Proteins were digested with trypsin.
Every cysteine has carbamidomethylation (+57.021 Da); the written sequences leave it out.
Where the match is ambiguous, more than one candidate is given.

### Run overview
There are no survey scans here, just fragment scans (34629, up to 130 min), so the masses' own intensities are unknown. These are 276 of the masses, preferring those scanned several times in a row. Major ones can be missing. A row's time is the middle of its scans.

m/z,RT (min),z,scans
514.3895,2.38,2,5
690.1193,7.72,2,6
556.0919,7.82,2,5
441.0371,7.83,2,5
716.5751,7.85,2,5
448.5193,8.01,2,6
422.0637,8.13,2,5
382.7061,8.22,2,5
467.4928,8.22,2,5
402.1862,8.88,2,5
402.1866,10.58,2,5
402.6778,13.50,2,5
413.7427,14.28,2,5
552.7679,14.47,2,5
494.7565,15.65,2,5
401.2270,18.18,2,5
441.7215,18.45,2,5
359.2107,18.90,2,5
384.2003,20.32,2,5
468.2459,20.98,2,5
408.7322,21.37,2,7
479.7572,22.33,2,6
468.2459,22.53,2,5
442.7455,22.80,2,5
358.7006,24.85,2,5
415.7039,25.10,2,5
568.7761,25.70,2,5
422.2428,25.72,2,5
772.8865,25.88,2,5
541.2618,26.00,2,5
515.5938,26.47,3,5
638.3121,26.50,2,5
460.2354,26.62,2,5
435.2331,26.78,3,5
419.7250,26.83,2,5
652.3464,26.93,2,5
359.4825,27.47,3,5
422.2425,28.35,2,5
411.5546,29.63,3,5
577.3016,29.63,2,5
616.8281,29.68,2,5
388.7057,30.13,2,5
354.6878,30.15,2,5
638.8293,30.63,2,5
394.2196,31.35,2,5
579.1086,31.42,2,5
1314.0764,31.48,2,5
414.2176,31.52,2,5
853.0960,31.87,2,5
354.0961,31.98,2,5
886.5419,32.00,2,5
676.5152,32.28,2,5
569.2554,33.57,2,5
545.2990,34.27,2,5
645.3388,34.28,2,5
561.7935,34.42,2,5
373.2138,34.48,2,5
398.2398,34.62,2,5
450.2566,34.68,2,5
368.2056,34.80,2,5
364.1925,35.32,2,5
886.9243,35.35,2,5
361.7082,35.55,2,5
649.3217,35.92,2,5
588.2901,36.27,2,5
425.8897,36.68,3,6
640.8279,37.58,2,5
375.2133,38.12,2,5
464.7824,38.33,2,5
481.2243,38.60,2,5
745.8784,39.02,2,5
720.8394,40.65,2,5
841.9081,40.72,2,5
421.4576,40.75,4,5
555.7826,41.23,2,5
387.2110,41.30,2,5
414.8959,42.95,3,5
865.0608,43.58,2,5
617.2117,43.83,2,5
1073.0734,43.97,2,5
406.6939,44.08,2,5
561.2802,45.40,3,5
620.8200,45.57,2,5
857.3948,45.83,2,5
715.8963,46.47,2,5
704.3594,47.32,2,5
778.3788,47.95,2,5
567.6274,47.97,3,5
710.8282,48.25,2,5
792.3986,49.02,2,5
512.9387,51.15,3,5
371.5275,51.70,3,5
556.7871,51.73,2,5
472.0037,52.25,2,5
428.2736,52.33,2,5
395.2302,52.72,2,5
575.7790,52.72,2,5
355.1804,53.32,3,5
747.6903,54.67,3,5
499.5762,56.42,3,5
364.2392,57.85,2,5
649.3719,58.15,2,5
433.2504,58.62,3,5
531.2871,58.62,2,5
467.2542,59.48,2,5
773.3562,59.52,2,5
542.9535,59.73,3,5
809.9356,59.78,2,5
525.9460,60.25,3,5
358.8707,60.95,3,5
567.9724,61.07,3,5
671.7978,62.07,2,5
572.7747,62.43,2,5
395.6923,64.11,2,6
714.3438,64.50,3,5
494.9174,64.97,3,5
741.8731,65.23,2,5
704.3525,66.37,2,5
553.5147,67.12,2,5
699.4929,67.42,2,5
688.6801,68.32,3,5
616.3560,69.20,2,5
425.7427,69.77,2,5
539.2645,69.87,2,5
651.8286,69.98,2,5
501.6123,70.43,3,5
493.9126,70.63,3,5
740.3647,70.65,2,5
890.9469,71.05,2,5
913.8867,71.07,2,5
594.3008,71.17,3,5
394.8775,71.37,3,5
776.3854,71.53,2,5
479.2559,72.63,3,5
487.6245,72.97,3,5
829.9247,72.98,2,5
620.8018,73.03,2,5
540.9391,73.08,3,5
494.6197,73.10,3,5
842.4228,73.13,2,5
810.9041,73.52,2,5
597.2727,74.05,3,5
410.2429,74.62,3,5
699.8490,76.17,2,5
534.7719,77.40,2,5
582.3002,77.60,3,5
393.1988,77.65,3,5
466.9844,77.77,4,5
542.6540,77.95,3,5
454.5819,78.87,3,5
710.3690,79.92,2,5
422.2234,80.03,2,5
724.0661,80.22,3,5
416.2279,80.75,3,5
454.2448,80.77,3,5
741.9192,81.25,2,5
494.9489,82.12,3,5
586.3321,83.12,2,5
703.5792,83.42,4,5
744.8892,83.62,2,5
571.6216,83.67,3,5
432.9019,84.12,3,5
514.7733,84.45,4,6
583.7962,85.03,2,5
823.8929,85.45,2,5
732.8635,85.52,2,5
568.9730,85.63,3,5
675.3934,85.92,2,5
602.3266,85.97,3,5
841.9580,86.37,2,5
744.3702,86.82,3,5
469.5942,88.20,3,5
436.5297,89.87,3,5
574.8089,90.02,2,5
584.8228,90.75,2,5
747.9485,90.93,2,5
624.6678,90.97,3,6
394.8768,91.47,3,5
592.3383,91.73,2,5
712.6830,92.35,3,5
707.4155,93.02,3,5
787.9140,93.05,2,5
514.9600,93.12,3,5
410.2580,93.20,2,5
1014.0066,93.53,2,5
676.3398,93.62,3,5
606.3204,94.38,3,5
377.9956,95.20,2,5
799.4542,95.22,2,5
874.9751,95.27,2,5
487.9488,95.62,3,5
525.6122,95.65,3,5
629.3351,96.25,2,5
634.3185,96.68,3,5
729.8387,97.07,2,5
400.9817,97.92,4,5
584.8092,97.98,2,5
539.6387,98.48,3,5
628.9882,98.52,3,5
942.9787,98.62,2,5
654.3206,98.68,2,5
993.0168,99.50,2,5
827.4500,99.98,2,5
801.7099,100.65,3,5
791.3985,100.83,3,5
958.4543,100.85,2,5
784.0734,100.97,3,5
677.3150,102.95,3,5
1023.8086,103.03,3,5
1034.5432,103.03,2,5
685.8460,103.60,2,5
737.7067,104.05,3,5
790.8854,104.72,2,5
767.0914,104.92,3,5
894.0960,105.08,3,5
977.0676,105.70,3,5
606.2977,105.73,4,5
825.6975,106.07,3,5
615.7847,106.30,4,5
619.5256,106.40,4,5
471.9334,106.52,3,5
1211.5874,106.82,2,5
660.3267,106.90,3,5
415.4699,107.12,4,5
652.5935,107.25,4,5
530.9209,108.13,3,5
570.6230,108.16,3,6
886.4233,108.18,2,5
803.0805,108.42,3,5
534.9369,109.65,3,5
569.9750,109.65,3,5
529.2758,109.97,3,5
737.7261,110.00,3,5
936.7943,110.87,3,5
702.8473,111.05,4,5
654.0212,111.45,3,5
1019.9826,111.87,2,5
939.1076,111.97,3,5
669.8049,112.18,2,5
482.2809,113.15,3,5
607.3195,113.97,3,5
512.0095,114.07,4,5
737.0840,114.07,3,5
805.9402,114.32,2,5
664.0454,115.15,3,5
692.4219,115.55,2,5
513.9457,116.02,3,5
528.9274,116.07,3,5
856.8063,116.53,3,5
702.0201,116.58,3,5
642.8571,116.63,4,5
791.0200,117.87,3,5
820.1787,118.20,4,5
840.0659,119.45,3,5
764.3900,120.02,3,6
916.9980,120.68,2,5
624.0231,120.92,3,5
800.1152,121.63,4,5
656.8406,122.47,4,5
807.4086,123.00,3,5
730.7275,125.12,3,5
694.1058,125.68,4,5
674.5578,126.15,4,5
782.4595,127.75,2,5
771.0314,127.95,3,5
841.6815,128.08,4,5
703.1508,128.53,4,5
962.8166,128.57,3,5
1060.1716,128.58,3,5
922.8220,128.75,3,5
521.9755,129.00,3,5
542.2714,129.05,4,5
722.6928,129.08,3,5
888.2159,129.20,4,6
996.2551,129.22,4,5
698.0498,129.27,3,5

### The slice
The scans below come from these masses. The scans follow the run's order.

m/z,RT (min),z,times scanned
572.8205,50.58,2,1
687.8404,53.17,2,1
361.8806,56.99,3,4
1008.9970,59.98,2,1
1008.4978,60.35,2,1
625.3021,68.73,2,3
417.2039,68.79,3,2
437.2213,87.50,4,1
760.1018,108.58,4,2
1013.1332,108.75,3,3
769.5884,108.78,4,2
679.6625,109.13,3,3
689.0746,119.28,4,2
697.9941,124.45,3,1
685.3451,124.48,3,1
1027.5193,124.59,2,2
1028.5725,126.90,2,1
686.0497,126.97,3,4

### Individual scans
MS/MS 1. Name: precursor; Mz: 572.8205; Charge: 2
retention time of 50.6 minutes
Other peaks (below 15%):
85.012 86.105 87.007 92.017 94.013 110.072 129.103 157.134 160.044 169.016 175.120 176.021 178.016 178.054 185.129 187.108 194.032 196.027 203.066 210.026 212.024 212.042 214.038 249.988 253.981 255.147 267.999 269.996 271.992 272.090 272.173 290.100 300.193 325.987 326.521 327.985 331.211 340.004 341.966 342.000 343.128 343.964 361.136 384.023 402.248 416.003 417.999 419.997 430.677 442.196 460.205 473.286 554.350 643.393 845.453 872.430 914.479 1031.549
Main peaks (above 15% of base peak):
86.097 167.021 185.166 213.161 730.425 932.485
What each peak is:
86.097  imm. L/I
175.120  y1
185.166  a2
187.108  internal VS
203.066  internal SD
213.161  b2
272.090  internal SDS-H2O
290.100  internal SDS
300.193  b3
331.211  y3
361.136  internal SDSA
402.248  y4
473.286  y5
643.393  y7
730.425  y8
845.453  y9
914.479  y10-H2O
932.485  y10
1031.549  y11
Leading candidate: IVSDSAVAAGVR [very high]

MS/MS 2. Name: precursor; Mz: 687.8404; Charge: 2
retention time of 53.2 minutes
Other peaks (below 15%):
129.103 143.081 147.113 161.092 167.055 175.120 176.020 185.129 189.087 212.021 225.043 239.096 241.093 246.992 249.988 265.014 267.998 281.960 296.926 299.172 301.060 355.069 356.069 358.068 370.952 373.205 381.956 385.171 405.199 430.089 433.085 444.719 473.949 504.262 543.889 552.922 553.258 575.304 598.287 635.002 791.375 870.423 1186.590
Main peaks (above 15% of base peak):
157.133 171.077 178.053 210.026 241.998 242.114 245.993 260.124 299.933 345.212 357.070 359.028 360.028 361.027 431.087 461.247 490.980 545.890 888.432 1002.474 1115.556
What each peak is:
129.103  y1-H2O
147.113  y1
161.092  a2
171.077  b2-H2O
189.087  b2
242.114  b3-H2O
260.124  b3
299.172  internal AIN
345.212  a4
373.205  b4
385.171  internal PSEA
405.199  y3
444.719  y8++
504.262  y4
575.304  y5
791.375  y7
870.423  y8-H2O
888.432  y8
1002.474  y9
1115.556  y10
1186.590  y11
Leading candidate: STAINPSEAVEEK [very high]

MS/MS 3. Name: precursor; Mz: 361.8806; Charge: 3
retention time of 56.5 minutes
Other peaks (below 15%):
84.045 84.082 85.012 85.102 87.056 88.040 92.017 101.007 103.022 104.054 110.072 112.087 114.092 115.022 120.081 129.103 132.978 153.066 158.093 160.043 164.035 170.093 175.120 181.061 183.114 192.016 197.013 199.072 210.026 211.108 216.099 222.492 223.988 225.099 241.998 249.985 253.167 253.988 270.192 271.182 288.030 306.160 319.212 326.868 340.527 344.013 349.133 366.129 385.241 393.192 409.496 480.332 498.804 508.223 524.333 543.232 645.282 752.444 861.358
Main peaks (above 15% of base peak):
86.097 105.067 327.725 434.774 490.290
What each peak is:
84.045  imm. Q-NH3
86.097  imm. L/I
88.040  imm. D
112.087  imm. R-NH3
158.093  y1-NH3
175.120  y1
199.072  b2-NH3
216.099  b2
270.192  y2-H2O
271.182  y4++
319.212  y5-NH3++
327.725  y5++
385.241  y6++
434.774  y7++
480.332  internal IRPI
490.290  y8-NH3++
498.804  y8++
524.333  y4-NH3
752.444  y6-NH3
Leading candidate: SQVDIRPIR [very high]

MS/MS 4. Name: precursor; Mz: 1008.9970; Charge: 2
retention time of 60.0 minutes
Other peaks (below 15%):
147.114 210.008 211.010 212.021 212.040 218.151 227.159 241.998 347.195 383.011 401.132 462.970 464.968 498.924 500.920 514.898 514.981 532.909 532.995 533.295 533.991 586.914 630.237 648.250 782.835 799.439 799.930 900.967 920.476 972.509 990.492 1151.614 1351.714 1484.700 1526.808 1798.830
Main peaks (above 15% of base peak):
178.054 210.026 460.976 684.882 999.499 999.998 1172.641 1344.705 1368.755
What each peak is:
147.114  y1
218.151  y2
347.195  y3
401.132  b4-H2O
533.295  y5
630.237  b7-H2O
648.250  b7
684.882  y13++
799.439  y16++
972.509  y9
999.499  parent-H2O++
999.998  parent-NH3++
1172.641  y11
1351.714  y13-NH3
1368.755  y13
1526.808  y15
1798.830  b18
Leading candidate: ESSDAGTPVTVARPDSVEAK at M+1 [high]

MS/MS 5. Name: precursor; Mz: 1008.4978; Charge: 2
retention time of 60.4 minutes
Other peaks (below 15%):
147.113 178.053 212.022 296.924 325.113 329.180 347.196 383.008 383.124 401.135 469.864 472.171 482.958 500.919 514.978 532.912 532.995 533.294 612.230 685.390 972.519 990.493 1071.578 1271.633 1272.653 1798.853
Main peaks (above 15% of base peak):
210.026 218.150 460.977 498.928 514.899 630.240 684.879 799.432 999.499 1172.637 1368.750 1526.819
What each peak is:
147.113  y1
218.150  y2
329.180  y3-H2O
347.196  y3
401.135  b4-H2O
472.171  b5-H2O
533.294  y5
630.240  b7-H2O
684.879  y13++
799.432  y16++
972.519  y9
999.499  parent-H2O++
1071.578  y10
1172.637  y11
1271.633  b13
1368.750  y13
1526.819  y15
1798.853  b18
Leading candidate: ESSDAGTPVTVARPDSVEAK [very high]

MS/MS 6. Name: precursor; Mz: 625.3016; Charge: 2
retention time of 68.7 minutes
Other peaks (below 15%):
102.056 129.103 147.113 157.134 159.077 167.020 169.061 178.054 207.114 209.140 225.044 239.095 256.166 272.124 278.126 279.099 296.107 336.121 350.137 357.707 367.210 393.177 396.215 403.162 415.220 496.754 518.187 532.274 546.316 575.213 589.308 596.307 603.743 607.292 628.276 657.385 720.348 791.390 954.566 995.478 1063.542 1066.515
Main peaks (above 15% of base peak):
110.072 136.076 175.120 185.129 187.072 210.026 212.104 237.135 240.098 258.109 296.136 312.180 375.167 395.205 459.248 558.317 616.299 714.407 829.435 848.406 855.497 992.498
What each peak is:
102.056  a1
110.072  imm. H
136.076  imm. Y
159.077  a2
169.061  b2-H2O
175.120  y1
187.072  b2
240.098  b3-H2O
256.166  internal GVV
258.109  b3
272.124  internal DGV
279.099  internal YD
312.180  y2
336.121  internal YDG
350.137  internal AYD
357.707  y6++
403.162  b4-H2O
415.220  y7++
459.248  y3
496.754  y8++
518.187  b5-H2O
532.274  y9++
558.317  y4
575.213  b6-H2O
616.299  parent-H2O++
657.385  y5
714.407  y6
829.435  y7
992.498  y8
1063.542  y9
Leading candidate: EGAYDGVVFHR [very high]
Apparently also in the isolation window: SAHVPLNAEALK [z=2] - y1 147.113, b3 296.136, b4 395.205, y8 855.497, y9 954.566

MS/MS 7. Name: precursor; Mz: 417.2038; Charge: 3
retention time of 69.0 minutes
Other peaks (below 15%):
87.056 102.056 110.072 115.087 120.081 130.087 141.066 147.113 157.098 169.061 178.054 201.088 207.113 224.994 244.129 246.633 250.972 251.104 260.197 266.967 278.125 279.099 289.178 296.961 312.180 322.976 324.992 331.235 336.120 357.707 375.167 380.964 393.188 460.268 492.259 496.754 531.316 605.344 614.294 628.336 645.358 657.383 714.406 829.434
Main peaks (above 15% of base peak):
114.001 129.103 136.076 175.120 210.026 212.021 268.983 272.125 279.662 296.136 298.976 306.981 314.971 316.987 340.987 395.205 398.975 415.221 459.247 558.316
The same neutral mass as scan 6, at another charge and at about the same time. Shared peaks include that scan's y3, y4, y5, y6, y6++, y7, y7++ and y8++.
What each peak is:
102.056  a1
110.072  imm. H
120.081  imm. F
136.076  imm. Y
169.061  b2-H2O
175.120  y1
272.125  internal DGV
279.662  y4++
312.180  y2
336.120  internal YDG
357.707  y6++
415.221  y7++
459.247  y3
496.754  y8++
558.316  y4
657.383  y5
714.406  y6
829.434  y7
Leading candidate: EGAYDGVVFHR [very high]
Apparently also in the isolation window: SAHVPLNAEALK [z=3] - y1 147.113, y2 260.197, b3 296.136, y3 331.235, b4 395.205, b5 492.259, y5 531.316, b6 605.344, y6 645.358

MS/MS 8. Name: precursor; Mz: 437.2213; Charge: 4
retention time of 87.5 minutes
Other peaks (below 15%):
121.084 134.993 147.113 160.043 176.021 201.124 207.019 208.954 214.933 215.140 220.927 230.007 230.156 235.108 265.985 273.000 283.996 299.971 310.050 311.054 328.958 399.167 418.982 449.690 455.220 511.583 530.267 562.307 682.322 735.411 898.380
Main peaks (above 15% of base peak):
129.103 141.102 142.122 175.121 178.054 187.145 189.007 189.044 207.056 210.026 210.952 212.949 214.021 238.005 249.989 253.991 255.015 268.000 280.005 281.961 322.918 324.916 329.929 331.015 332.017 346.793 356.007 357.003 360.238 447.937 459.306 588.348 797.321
What each peak is:
175.121  y1
187.145  a2
215.140  b2
230.156  y4++
360.238  y3
455.220  y11+++
459.306  y4
588.348  y5
682.322  y11++
735.411  y6
Leading candidate: ITPAHDFNDFEVGKR [very high]

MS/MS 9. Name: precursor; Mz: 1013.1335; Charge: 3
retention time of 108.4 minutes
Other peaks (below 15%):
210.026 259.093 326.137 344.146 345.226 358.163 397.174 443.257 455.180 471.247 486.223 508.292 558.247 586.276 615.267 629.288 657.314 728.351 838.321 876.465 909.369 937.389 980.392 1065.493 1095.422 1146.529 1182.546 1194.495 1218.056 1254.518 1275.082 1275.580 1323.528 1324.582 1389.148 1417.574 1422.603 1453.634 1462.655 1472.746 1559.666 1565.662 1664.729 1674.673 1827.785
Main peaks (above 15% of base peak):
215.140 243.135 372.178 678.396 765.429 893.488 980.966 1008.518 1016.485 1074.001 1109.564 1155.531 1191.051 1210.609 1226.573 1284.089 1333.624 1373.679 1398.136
What each peak is:
215.140  a2
243.135  b2
259.093  internal EE
326.137  internal EVD-H2O
344.146  internal EVD
345.226  y3
358.163  internal EEV
372.178  b3
471.247  b4
508.292  y4
586.276  b5
657.314  b6
678.396  y6
728.351  b7
765.429  y7
876.465  y8-NH3
893.488  y8
980.966  y17++
1008.518  y9
1016.485  y18++
1065.493  y19-NH3++
1074.001  y19++
1109.564  y10
1146.529  y20-H2O++
1155.531  y20++
1182.546  y21-NH3++
1191.051  y21++
1210.609  y11
1218.056  y22-NH3++
1226.573  y22++
1275.082  y23-H2O++
1275.580  y23-NH3++
1284.089  y23++
1333.624  y24++
1373.679  y12
1389.148  y25-H2O++
1398.136  y25++
1462.655  y26++
1472.746  y13
1565.662  b14
1664.729  b15
1827.785  b16
Leading candidate: LEEVDAAYDAGRCDVYTTDQSGLYGIR [very high]

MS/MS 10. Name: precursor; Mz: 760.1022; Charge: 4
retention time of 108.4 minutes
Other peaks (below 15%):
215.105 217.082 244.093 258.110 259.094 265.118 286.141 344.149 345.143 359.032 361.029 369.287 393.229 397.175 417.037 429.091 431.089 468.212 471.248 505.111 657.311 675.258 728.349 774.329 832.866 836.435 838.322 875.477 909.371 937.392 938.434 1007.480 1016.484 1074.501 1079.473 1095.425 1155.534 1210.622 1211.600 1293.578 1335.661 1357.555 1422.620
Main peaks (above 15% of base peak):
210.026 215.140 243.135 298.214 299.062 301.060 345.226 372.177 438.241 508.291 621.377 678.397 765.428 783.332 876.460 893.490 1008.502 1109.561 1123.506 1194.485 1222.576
The same neutral mass as scan 9, in a different charge state and at about the same time. The peaks in common include that scan's y4, y6, y7, y8, y10, y11, y18++ and y20++.
What each peak is:
215.105  internal VD
215.140  a2
217.082  internal TD
243.135  b2
244.093  internal DQ
258.110  internal DAA
259.094  internal EE
265.118  internal YT
286.141  internal VDA
344.149  internal EVD
345.143  internal TDQ
345.226  y3
372.177  b3
438.241  y8-H2O++
471.248  b4
508.291  y4
621.377  y5
657.311  b6
678.397  y6
728.349  b7
765.428  y7
774.329  b14-H2O++
783.332  b14++
832.866  b15++
875.477  y8-H2O
876.460  y8-NH3
893.490  y8
1007.480  y18-H2O++
1016.484  y18++
1109.561  y10
1155.534  y20++
1210.622  y11
Leading candidate: LEEVDAAYDAGRCDVYTTDQSGLYGIR [very high]

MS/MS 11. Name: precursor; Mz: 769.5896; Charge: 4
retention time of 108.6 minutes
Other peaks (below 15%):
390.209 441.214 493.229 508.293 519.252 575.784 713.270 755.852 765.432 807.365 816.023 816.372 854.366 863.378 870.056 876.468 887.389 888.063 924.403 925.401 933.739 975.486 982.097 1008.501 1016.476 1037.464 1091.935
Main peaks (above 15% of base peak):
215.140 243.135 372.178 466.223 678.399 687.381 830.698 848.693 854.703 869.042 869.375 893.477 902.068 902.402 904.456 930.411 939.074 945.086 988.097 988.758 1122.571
What each peak is:
215.140  a2
243.135  b2
372.178  b3
508.293  y4
678.399  y6
765.432  y7
869.042  y23+++
869.375  y23+++ iso1
876.468  y8-NH3
893.477  y8
902.068  y24+++
902.402  y24+++ iso1
945.086  y25+++
988.097  y26+++
1008.501  y9
1016.476  y18++
1091.935  b19++
Leading candidate: LEEVDAAYDAGRCDVYTTDQSGLYGIR, carrying a calcium ion in place of two protons (+37.947 Da) at an undetermined site [low]

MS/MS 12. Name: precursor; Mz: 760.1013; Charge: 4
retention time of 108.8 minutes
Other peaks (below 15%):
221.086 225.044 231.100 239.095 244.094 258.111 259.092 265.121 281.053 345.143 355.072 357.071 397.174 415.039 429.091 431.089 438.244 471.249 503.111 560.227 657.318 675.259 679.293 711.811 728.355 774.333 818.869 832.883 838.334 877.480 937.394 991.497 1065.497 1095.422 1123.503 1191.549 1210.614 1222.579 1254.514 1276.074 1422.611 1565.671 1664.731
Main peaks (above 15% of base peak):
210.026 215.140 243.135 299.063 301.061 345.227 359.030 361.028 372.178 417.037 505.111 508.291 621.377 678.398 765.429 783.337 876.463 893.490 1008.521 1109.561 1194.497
The same neutral mass as scan 9, at another charge and at about the same time. The peaks in common include scan 9's y3, y4, y6, y7, y8, y9, y10 and y11.
What each peak is:
215.140  a2
231.100  internal EE-CO
243.135  b2
244.094  internal DQ
258.111  internal DAA
259.092  internal EE
265.121  internal YT
345.143  internal TDQ
345.227  y3
372.178  b3
438.244  y8-H2O++
471.249  b4
508.291  y4
621.377  y5
657.318  b6
678.398  y6
728.355  b7
765.429  y7
774.333  b14-H2O++
783.337  b14++
876.463  y8-NH3
893.490  y8
991.497  y9-NH3
1008.521  y9
1065.497  y19-NH3++
1109.561  y10
1210.614  y11
1565.671  b14
1664.731  b15
Leading candidate: LEEVDAAYDAGRCDVYTTDQSGLYGIR [very high]

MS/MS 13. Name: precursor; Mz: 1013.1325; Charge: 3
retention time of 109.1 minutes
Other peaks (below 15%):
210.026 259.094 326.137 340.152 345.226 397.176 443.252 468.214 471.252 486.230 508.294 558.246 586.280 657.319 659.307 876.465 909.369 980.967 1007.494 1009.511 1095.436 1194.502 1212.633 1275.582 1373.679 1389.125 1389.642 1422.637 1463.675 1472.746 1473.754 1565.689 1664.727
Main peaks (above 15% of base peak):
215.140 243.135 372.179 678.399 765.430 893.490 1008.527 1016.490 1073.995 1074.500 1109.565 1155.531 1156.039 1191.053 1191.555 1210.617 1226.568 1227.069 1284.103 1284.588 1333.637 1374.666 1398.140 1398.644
Same neutral mass as scan 12, at another charge and at about the same time. The peaks in common include that scan's y3, y4, y6, y7, y8, y9, y10 and y11.
What each peak is:
215.140  a2
243.135  b2
259.094  internal EE
345.226  y3
372.179  b3
443.252  a4
471.252  b4
508.294  y4
586.280  b5
657.319  b6
678.399  y6
765.430  y7
876.465  y8-NH3
893.490  y8
980.967  y17++
1007.494  y18-H2O++
1008.527  y9
1016.490  y18++
1073.995  y19++
1074.500  y19++ iso1
1109.565  y10
1155.531  y20++
1156.039  y20++ iso1
1191.053  y21++
1191.555  y21++ iso1
1210.617  y11
1226.568  y22++
1227.069  y22++ iso1
1275.582  y23-NH3++
1284.103  y23++
1333.637  y24++
1373.679  y12
1389.125  y25-H2O++
1389.642  y25-NH3++
1398.140  y25++
1398.644  y25++ iso1
1472.746  y13
1473.754  y13 iso1
1664.727  b15
Leading candidate: LEEVDAAYDAGRCDVYTTDQSGLYGIR [very high]

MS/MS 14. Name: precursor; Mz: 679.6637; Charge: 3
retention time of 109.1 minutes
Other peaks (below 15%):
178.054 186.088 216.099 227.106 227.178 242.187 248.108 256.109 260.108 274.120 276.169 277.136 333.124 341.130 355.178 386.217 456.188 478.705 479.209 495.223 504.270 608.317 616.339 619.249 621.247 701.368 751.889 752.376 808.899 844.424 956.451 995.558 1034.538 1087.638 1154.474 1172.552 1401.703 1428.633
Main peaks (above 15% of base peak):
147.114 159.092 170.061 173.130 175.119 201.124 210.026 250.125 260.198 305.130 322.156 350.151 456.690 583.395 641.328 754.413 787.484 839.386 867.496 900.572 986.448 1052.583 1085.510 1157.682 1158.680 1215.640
What each peak is:
147.114  y1
159.092  imm. W
186.088  internal AN
216.099  internal NT
227.178  internal LL
242.187  y2-H2O
260.198  y2
322.156  a2
350.151  b2
495.223  internal LHED
504.270  y4
608.317  y10++
619.249  b5-NH3
641.328  y5
701.368  y12++
751.889  y13++
754.413  y6
808.899  y14++
844.424  y15++
867.496  y7
995.558  y8
1052.583  y9
1215.640  y10
1401.703  y12
Leading candidate: WYANTGEYGQLLHEDIK [very high]

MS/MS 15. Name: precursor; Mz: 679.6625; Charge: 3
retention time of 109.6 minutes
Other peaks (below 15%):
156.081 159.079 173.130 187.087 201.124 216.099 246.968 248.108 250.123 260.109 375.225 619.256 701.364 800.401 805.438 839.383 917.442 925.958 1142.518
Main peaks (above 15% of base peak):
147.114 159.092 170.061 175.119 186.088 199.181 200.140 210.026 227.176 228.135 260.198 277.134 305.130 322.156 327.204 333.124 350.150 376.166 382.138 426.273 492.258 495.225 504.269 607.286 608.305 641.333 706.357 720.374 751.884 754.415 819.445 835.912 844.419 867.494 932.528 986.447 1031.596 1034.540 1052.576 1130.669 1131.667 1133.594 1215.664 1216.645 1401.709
Same precursor as scan 14 and at about the same time. Recurring here: that scan's y6, y7, y9, y10, y12, y12++, y13++ and y15++.
What each peak is:
147.114  y1
159.092  imm. W
260.198  y2
322.156  a2
350.150  b2
375.225  y3
382.138  internal HED
495.225  internal LHED
504.269  y4
619.256  b5-NH3
641.333  y5
701.364  y12++
751.884  y13++
754.415  y6
800.401  y14-NH3++
835.912  y15-NH3++
844.419  y15++
867.494  y7
917.442  y16-NH3++
925.958  y16++
1052.576  y9
1215.664  y10
1401.709  y12
Leading candidate: WYANTGEYGQLLHEDIK [very high]
Apparently also in the isolation window: NIVVIIPSFAER [z=2] - y1 175.119, b2 228.135, b3 327.204, b4 426.273, y6 706.357, y7 819.445, y8 932.528, y9 1031.596, y10 1130.669

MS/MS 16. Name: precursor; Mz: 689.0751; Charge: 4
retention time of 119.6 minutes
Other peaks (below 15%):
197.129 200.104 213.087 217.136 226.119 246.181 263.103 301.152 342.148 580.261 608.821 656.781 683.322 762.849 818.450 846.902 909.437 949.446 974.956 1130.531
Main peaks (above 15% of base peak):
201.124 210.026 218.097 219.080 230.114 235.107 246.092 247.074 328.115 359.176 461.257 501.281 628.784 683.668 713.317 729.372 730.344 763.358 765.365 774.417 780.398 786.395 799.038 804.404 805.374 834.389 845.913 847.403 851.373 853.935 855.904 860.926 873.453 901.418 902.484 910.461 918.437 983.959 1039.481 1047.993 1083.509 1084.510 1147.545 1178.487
What each peak is: -
Leading candidate: not identified

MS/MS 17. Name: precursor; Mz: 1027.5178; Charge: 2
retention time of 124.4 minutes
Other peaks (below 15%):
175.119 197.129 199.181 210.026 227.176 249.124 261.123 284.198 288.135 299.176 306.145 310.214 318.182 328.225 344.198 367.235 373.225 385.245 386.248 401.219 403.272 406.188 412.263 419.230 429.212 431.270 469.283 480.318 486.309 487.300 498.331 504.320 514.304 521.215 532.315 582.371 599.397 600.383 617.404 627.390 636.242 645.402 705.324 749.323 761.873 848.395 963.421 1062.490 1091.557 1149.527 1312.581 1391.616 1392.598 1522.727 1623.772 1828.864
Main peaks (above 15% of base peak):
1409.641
What each peak is:
175.119  y1
199.181  a2
227.176  b2
249.124  internal FT
261.123  internal PY
284.198  b3
288.135  internal GFT-H2O
306.145  internal GFT
318.182  internal LGF
403.272  a4
406.188  y3
419.230  internal LGFT
431.270  b4
504.320  a5
514.304  b5-H2O
521.215  y4
532.315  b5
617.404  a6
627.390  b6-H2O
636.242  y5
645.402  b6
705.324  y12++
749.323  y6
761.873  y13++
848.395  y7
963.421  y8
1062.490  y9
1149.527  y10
1312.581  y11
1409.641  y12
1522.727  y13
1623.772  y14
Leading candidate: LLGFTIPYSVDVIDDACR [very high]

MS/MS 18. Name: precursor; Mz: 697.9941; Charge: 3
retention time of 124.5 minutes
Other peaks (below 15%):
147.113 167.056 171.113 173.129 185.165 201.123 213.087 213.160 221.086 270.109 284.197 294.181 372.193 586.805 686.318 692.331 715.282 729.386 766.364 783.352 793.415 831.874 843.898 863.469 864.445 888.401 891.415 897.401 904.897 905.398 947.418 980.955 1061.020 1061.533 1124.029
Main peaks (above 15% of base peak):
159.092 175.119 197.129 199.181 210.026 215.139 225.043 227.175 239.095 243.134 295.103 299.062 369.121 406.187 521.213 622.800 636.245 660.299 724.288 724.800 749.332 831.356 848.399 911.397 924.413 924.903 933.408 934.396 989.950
Against scan 17, this peptide measures about 37.94 Da heavier. The peaks in common include scan 17's b2, b3, y1, y3, y4, y5, y6 and y7.
What each peak is:
171.113  internal LG
175.119  y1
185.165  internal VI-CO
197.129  internal TI-H2O
199.181  a2
213.160  internal VI
215.139  internal TI
227.175  b2
284.197  b3
406.187  y3
521.213  y4
636.245  y5
660.299  y17+++
749.332  y6
831.356  y14++
848.399  y7
904.897  y15++
905.398  y15++ iso1
924.903  y16-NH3++
933.408  y16++
980.955  y17-H2O++
989.950  y17++
Leading candidate: LLGFTIPYSVDVIDDACR + a calcium ion in place of two protons (+37.947 Da) (site open) [high]

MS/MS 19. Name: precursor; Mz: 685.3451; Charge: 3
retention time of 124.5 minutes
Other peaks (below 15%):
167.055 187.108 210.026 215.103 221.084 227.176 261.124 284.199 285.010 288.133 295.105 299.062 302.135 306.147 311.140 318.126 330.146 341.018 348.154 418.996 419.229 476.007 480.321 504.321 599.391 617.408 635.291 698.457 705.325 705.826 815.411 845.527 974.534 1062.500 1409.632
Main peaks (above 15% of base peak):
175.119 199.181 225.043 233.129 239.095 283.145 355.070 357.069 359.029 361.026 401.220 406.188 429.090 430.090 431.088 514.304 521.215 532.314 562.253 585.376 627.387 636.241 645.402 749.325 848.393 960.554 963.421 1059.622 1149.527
The same neutral mass as scan 17, at another charge and at about the same time. Recurring here: scan 17's y5, y6, y7, y8, y9, y10, y12 and y12++.
What each peak is:
175.119  y1
199.181  a2
227.176  b2
284.199  b3
288.133  internal GFT-H2O
302.135  internal SVD
306.147  internal GFT
318.126  y2-NH3
330.146  internal PYS-H2O
348.154  internal PYS
406.188  y3
419.229  internal LGFT
504.321  a5
514.304  b5-H2O
521.215  y4
532.314  b5
562.253  internal PYSVD
617.408  a6
627.387  b6-H2O
636.241  y5
645.402  b6
705.325  y12++
705.826  y12++ iso1
749.325  y6
848.393  y7
963.421  y8
974.534  b9-H2O
1062.500  y9
1149.527  y10
1409.632  y12
Leading candidate: LLGFTIPYSVDVIDDACR [very high]

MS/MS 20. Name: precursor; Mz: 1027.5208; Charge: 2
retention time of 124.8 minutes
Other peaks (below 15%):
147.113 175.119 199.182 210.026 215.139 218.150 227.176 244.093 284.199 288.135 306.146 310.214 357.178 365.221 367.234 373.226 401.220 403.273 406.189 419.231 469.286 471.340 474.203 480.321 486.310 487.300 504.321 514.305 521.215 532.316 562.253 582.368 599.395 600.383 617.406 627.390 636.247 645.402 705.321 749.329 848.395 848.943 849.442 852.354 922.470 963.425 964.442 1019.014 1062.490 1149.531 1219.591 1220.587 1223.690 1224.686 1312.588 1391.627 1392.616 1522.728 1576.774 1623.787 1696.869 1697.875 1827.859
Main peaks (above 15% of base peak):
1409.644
The same precursor as scan 17 and at about the same time. Shared peaks include scan 17's y8, y9, y10, y11, y12, y12++, y13 and y14.
What each peak is:
175.119  y1
199.182  a2
215.139  internal TI
227.176  b2
284.199  b3
288.135  internal GFT-H2O
306.146  internal GFT
406.189  y3
419.231  internal LGFT
504.321  a5
514.305  b5-H2O
521.215  y4
532.316  b5
562.253  internal PYSVD
617.406  a6
627.390  b6-H2O
636.247  y5
645.402  b6
705.321  y12++
749.329  y6
848.395  y7
963.425  y8
1019.014  parent-NH3++
1062.490  y9
1149.531  y10
1312.588  y11
1391.627  y12-H2O
1392.616  y12-NH3
1409.644  y12
1522.728  y13
1623.787  y14
1827.859  y16
Leading candidate: LLGFTIPYSVDVIDDACR [very high]

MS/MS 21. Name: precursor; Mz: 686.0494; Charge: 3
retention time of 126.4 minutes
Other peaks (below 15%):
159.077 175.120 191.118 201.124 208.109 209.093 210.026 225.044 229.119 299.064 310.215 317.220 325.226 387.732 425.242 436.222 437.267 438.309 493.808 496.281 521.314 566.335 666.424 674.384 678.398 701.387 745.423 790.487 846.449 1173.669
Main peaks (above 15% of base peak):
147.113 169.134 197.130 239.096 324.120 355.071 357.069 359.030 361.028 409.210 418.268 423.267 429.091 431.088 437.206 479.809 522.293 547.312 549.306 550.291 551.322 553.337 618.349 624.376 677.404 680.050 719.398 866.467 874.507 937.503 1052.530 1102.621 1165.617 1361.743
What each peak is:
147.113  y1
159.077  internal TG
169.134  internal PV-CO
197.130  internal PV
201.124  y4-NH3++
208.109  b2-H2O
209.093  b2-NH3
229.119  internal DL
310.215  internal PVL
317.220  y3
324.120  b3-NH3
325.226  internal KPV
387.732  b7-H2O++
418.268  y4
425.242  internal PVLD
436.222  b4-H2O
437.206  b4-NH3
437.267  b8-H2O++
438.309  internal IKPV
493.808  b9-H2O++
496.281  internal PVLDA
547.312  y5
549.306  b5-H2O
550.291  b5-NH3
551.322  b10-H2O++
618.349  y6
677.404  b6-H2O
680.050  parent-H2O+++
701.387  y7-H2O
719.398  y7
745.423  y14++
866.467  y8
874.507  b8-NH3
937.503  y9
1052.530  y10
1102.621  b10-NH3
1165.617  y11
1361.743  y13
Leading candidate: QPDLIKPVLDAFTAETGIK [very high]

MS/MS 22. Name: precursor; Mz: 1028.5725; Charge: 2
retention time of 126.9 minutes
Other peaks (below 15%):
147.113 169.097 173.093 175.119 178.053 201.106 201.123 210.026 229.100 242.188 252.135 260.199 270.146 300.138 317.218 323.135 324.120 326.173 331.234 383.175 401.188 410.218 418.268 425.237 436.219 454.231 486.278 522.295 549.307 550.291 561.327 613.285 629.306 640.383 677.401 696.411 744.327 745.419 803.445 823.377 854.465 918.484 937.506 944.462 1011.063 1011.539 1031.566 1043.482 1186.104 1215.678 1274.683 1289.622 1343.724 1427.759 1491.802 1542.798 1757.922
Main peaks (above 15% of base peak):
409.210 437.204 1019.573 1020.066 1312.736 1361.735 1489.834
The same neutral mass as scan 21, at another charge and at about the same time. The peaks in common include that scan's y1, y3, y4, y9, y13 and y14++.
What each peak is:
147.113  y1
173.093  internal TA
242.188  y2-H2O
260.199  y2
317.218  y3
323.135  b3-H2O
324.120  b3-NH3
326.173  internal PDL
418.268  y4
436.219  b4-H2O
437.204  b4-NH3
454.231  b4
549.307  b5-H2O
550.291  b5-NH3
677.401  b6-H2O
745.419  y14++
937.506  y9
1019.573  parent-H2O++
1020.066  parent-NH3++
1343.724  y13-H2O
1361.735  y13
1489.834  y14
1491.802  b14-H2O
Leading candidate: QPDLIKPVLDAFTAETGIK [high]
Apparently also in the isolation window: MPATIDDPAILDEITEALK [z=2] - b2 229.100, b3 300.138, y3 331.234, b4 401.188, y5 561.327, b7 744.327, y8 918.484, y9 1031.566, y11 1215.678, y12 1312.736, y13 1427.759, y14 1542.798

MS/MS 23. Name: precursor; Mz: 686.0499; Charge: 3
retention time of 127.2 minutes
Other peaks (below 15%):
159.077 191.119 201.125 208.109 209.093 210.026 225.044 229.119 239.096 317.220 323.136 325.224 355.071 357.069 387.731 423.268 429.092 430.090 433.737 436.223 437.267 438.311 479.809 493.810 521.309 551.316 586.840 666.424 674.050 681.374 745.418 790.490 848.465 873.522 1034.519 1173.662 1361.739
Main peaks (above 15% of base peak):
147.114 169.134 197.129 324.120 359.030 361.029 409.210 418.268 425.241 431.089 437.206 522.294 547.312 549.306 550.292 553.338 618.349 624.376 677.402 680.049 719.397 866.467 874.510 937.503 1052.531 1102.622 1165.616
The same precursor as scan 21. Shared peaks include that scan's y6, y7, y8, y9, y10, y11, y13 and y14++.
What each peak is:
147.114  y1
159.077  internal TG
169.134  internal PV-CO
197.129  internal PV
201.125  y4-NH3++
208.109  b2-H2O
209.093  b2-NH3
229.119  internal DL
317.220  y3
323.136  b3-H2O
324.120  b3-NH3
325.224  internal KPV
387.731  b7-H2O++
418.268  y4
425.241  internal PVLD
433.737  y8++
436.223  b4-H2O
437.206  b4-NH3
437.267  b8-H2O++
438.311  internal IKPV
493.810  b9-H2O++
547.312  y5
549.306  b5-H2O
550.292  b5-NH3
551.316  b10-H2O++
586.840  b11-H2O++
618.349  y6
677.402  b6-H2O
680.049  parent-H2O+++
681.374  y13++
719.397  y7
745.418  y14++
866.467  y8
873.522  b8-H2O
874.510  b8-NH3
937.503  y9
1034.519  y10-H2O
1052.531  y10
1102.622  b10-NH3
1165.616  y11
1173.662  b11-NH3
1361.739  y13
Leading candidate: QPDLIKPVLDAFTAETGIK [very high]

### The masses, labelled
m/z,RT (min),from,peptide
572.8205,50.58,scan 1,IVSDSAVAAGVR
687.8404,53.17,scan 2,STAINPSEAVEEK
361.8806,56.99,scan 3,SQVDIRPIR
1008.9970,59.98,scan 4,ESSDAGTPVTVARPDSVEAK at M+1
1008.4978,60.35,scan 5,ESSDAGTPVTVARPDSVEAK
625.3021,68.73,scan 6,EGAYDGVVFHR
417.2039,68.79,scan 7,EGAYDGVVFHR
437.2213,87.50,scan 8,ITPAHDFNDFEVGKR
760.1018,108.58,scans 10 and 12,LEEVDAAYDAGRCDVYTTDQSGLYGIR
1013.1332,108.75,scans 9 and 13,LEEVDAAYDAGRCDVYTTDQSGLYGIR
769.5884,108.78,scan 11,"LEEVDAAYDAGRCDVYTTDQSGLYGIR and a calcium ion in place of two protons (+37.947 Da), position not fixed by the fragments (only a guess)"
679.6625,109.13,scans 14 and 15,WYANTGEYGQLLHEDIK
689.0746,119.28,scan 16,unknown
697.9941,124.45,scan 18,"LLGFTIPYSVDVIDDACR plus a calcium ion in place of two protons (+37.947 Da), site not determined"
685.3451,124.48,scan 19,LLGFTIPYSVDVIDDACR
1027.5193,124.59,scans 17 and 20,LLGFTIPYSVDVIDDACR
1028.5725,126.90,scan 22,QPDLIKPVLDAFTAETGIK
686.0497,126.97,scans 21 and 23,QPDLIKPVLDAFTAETGIK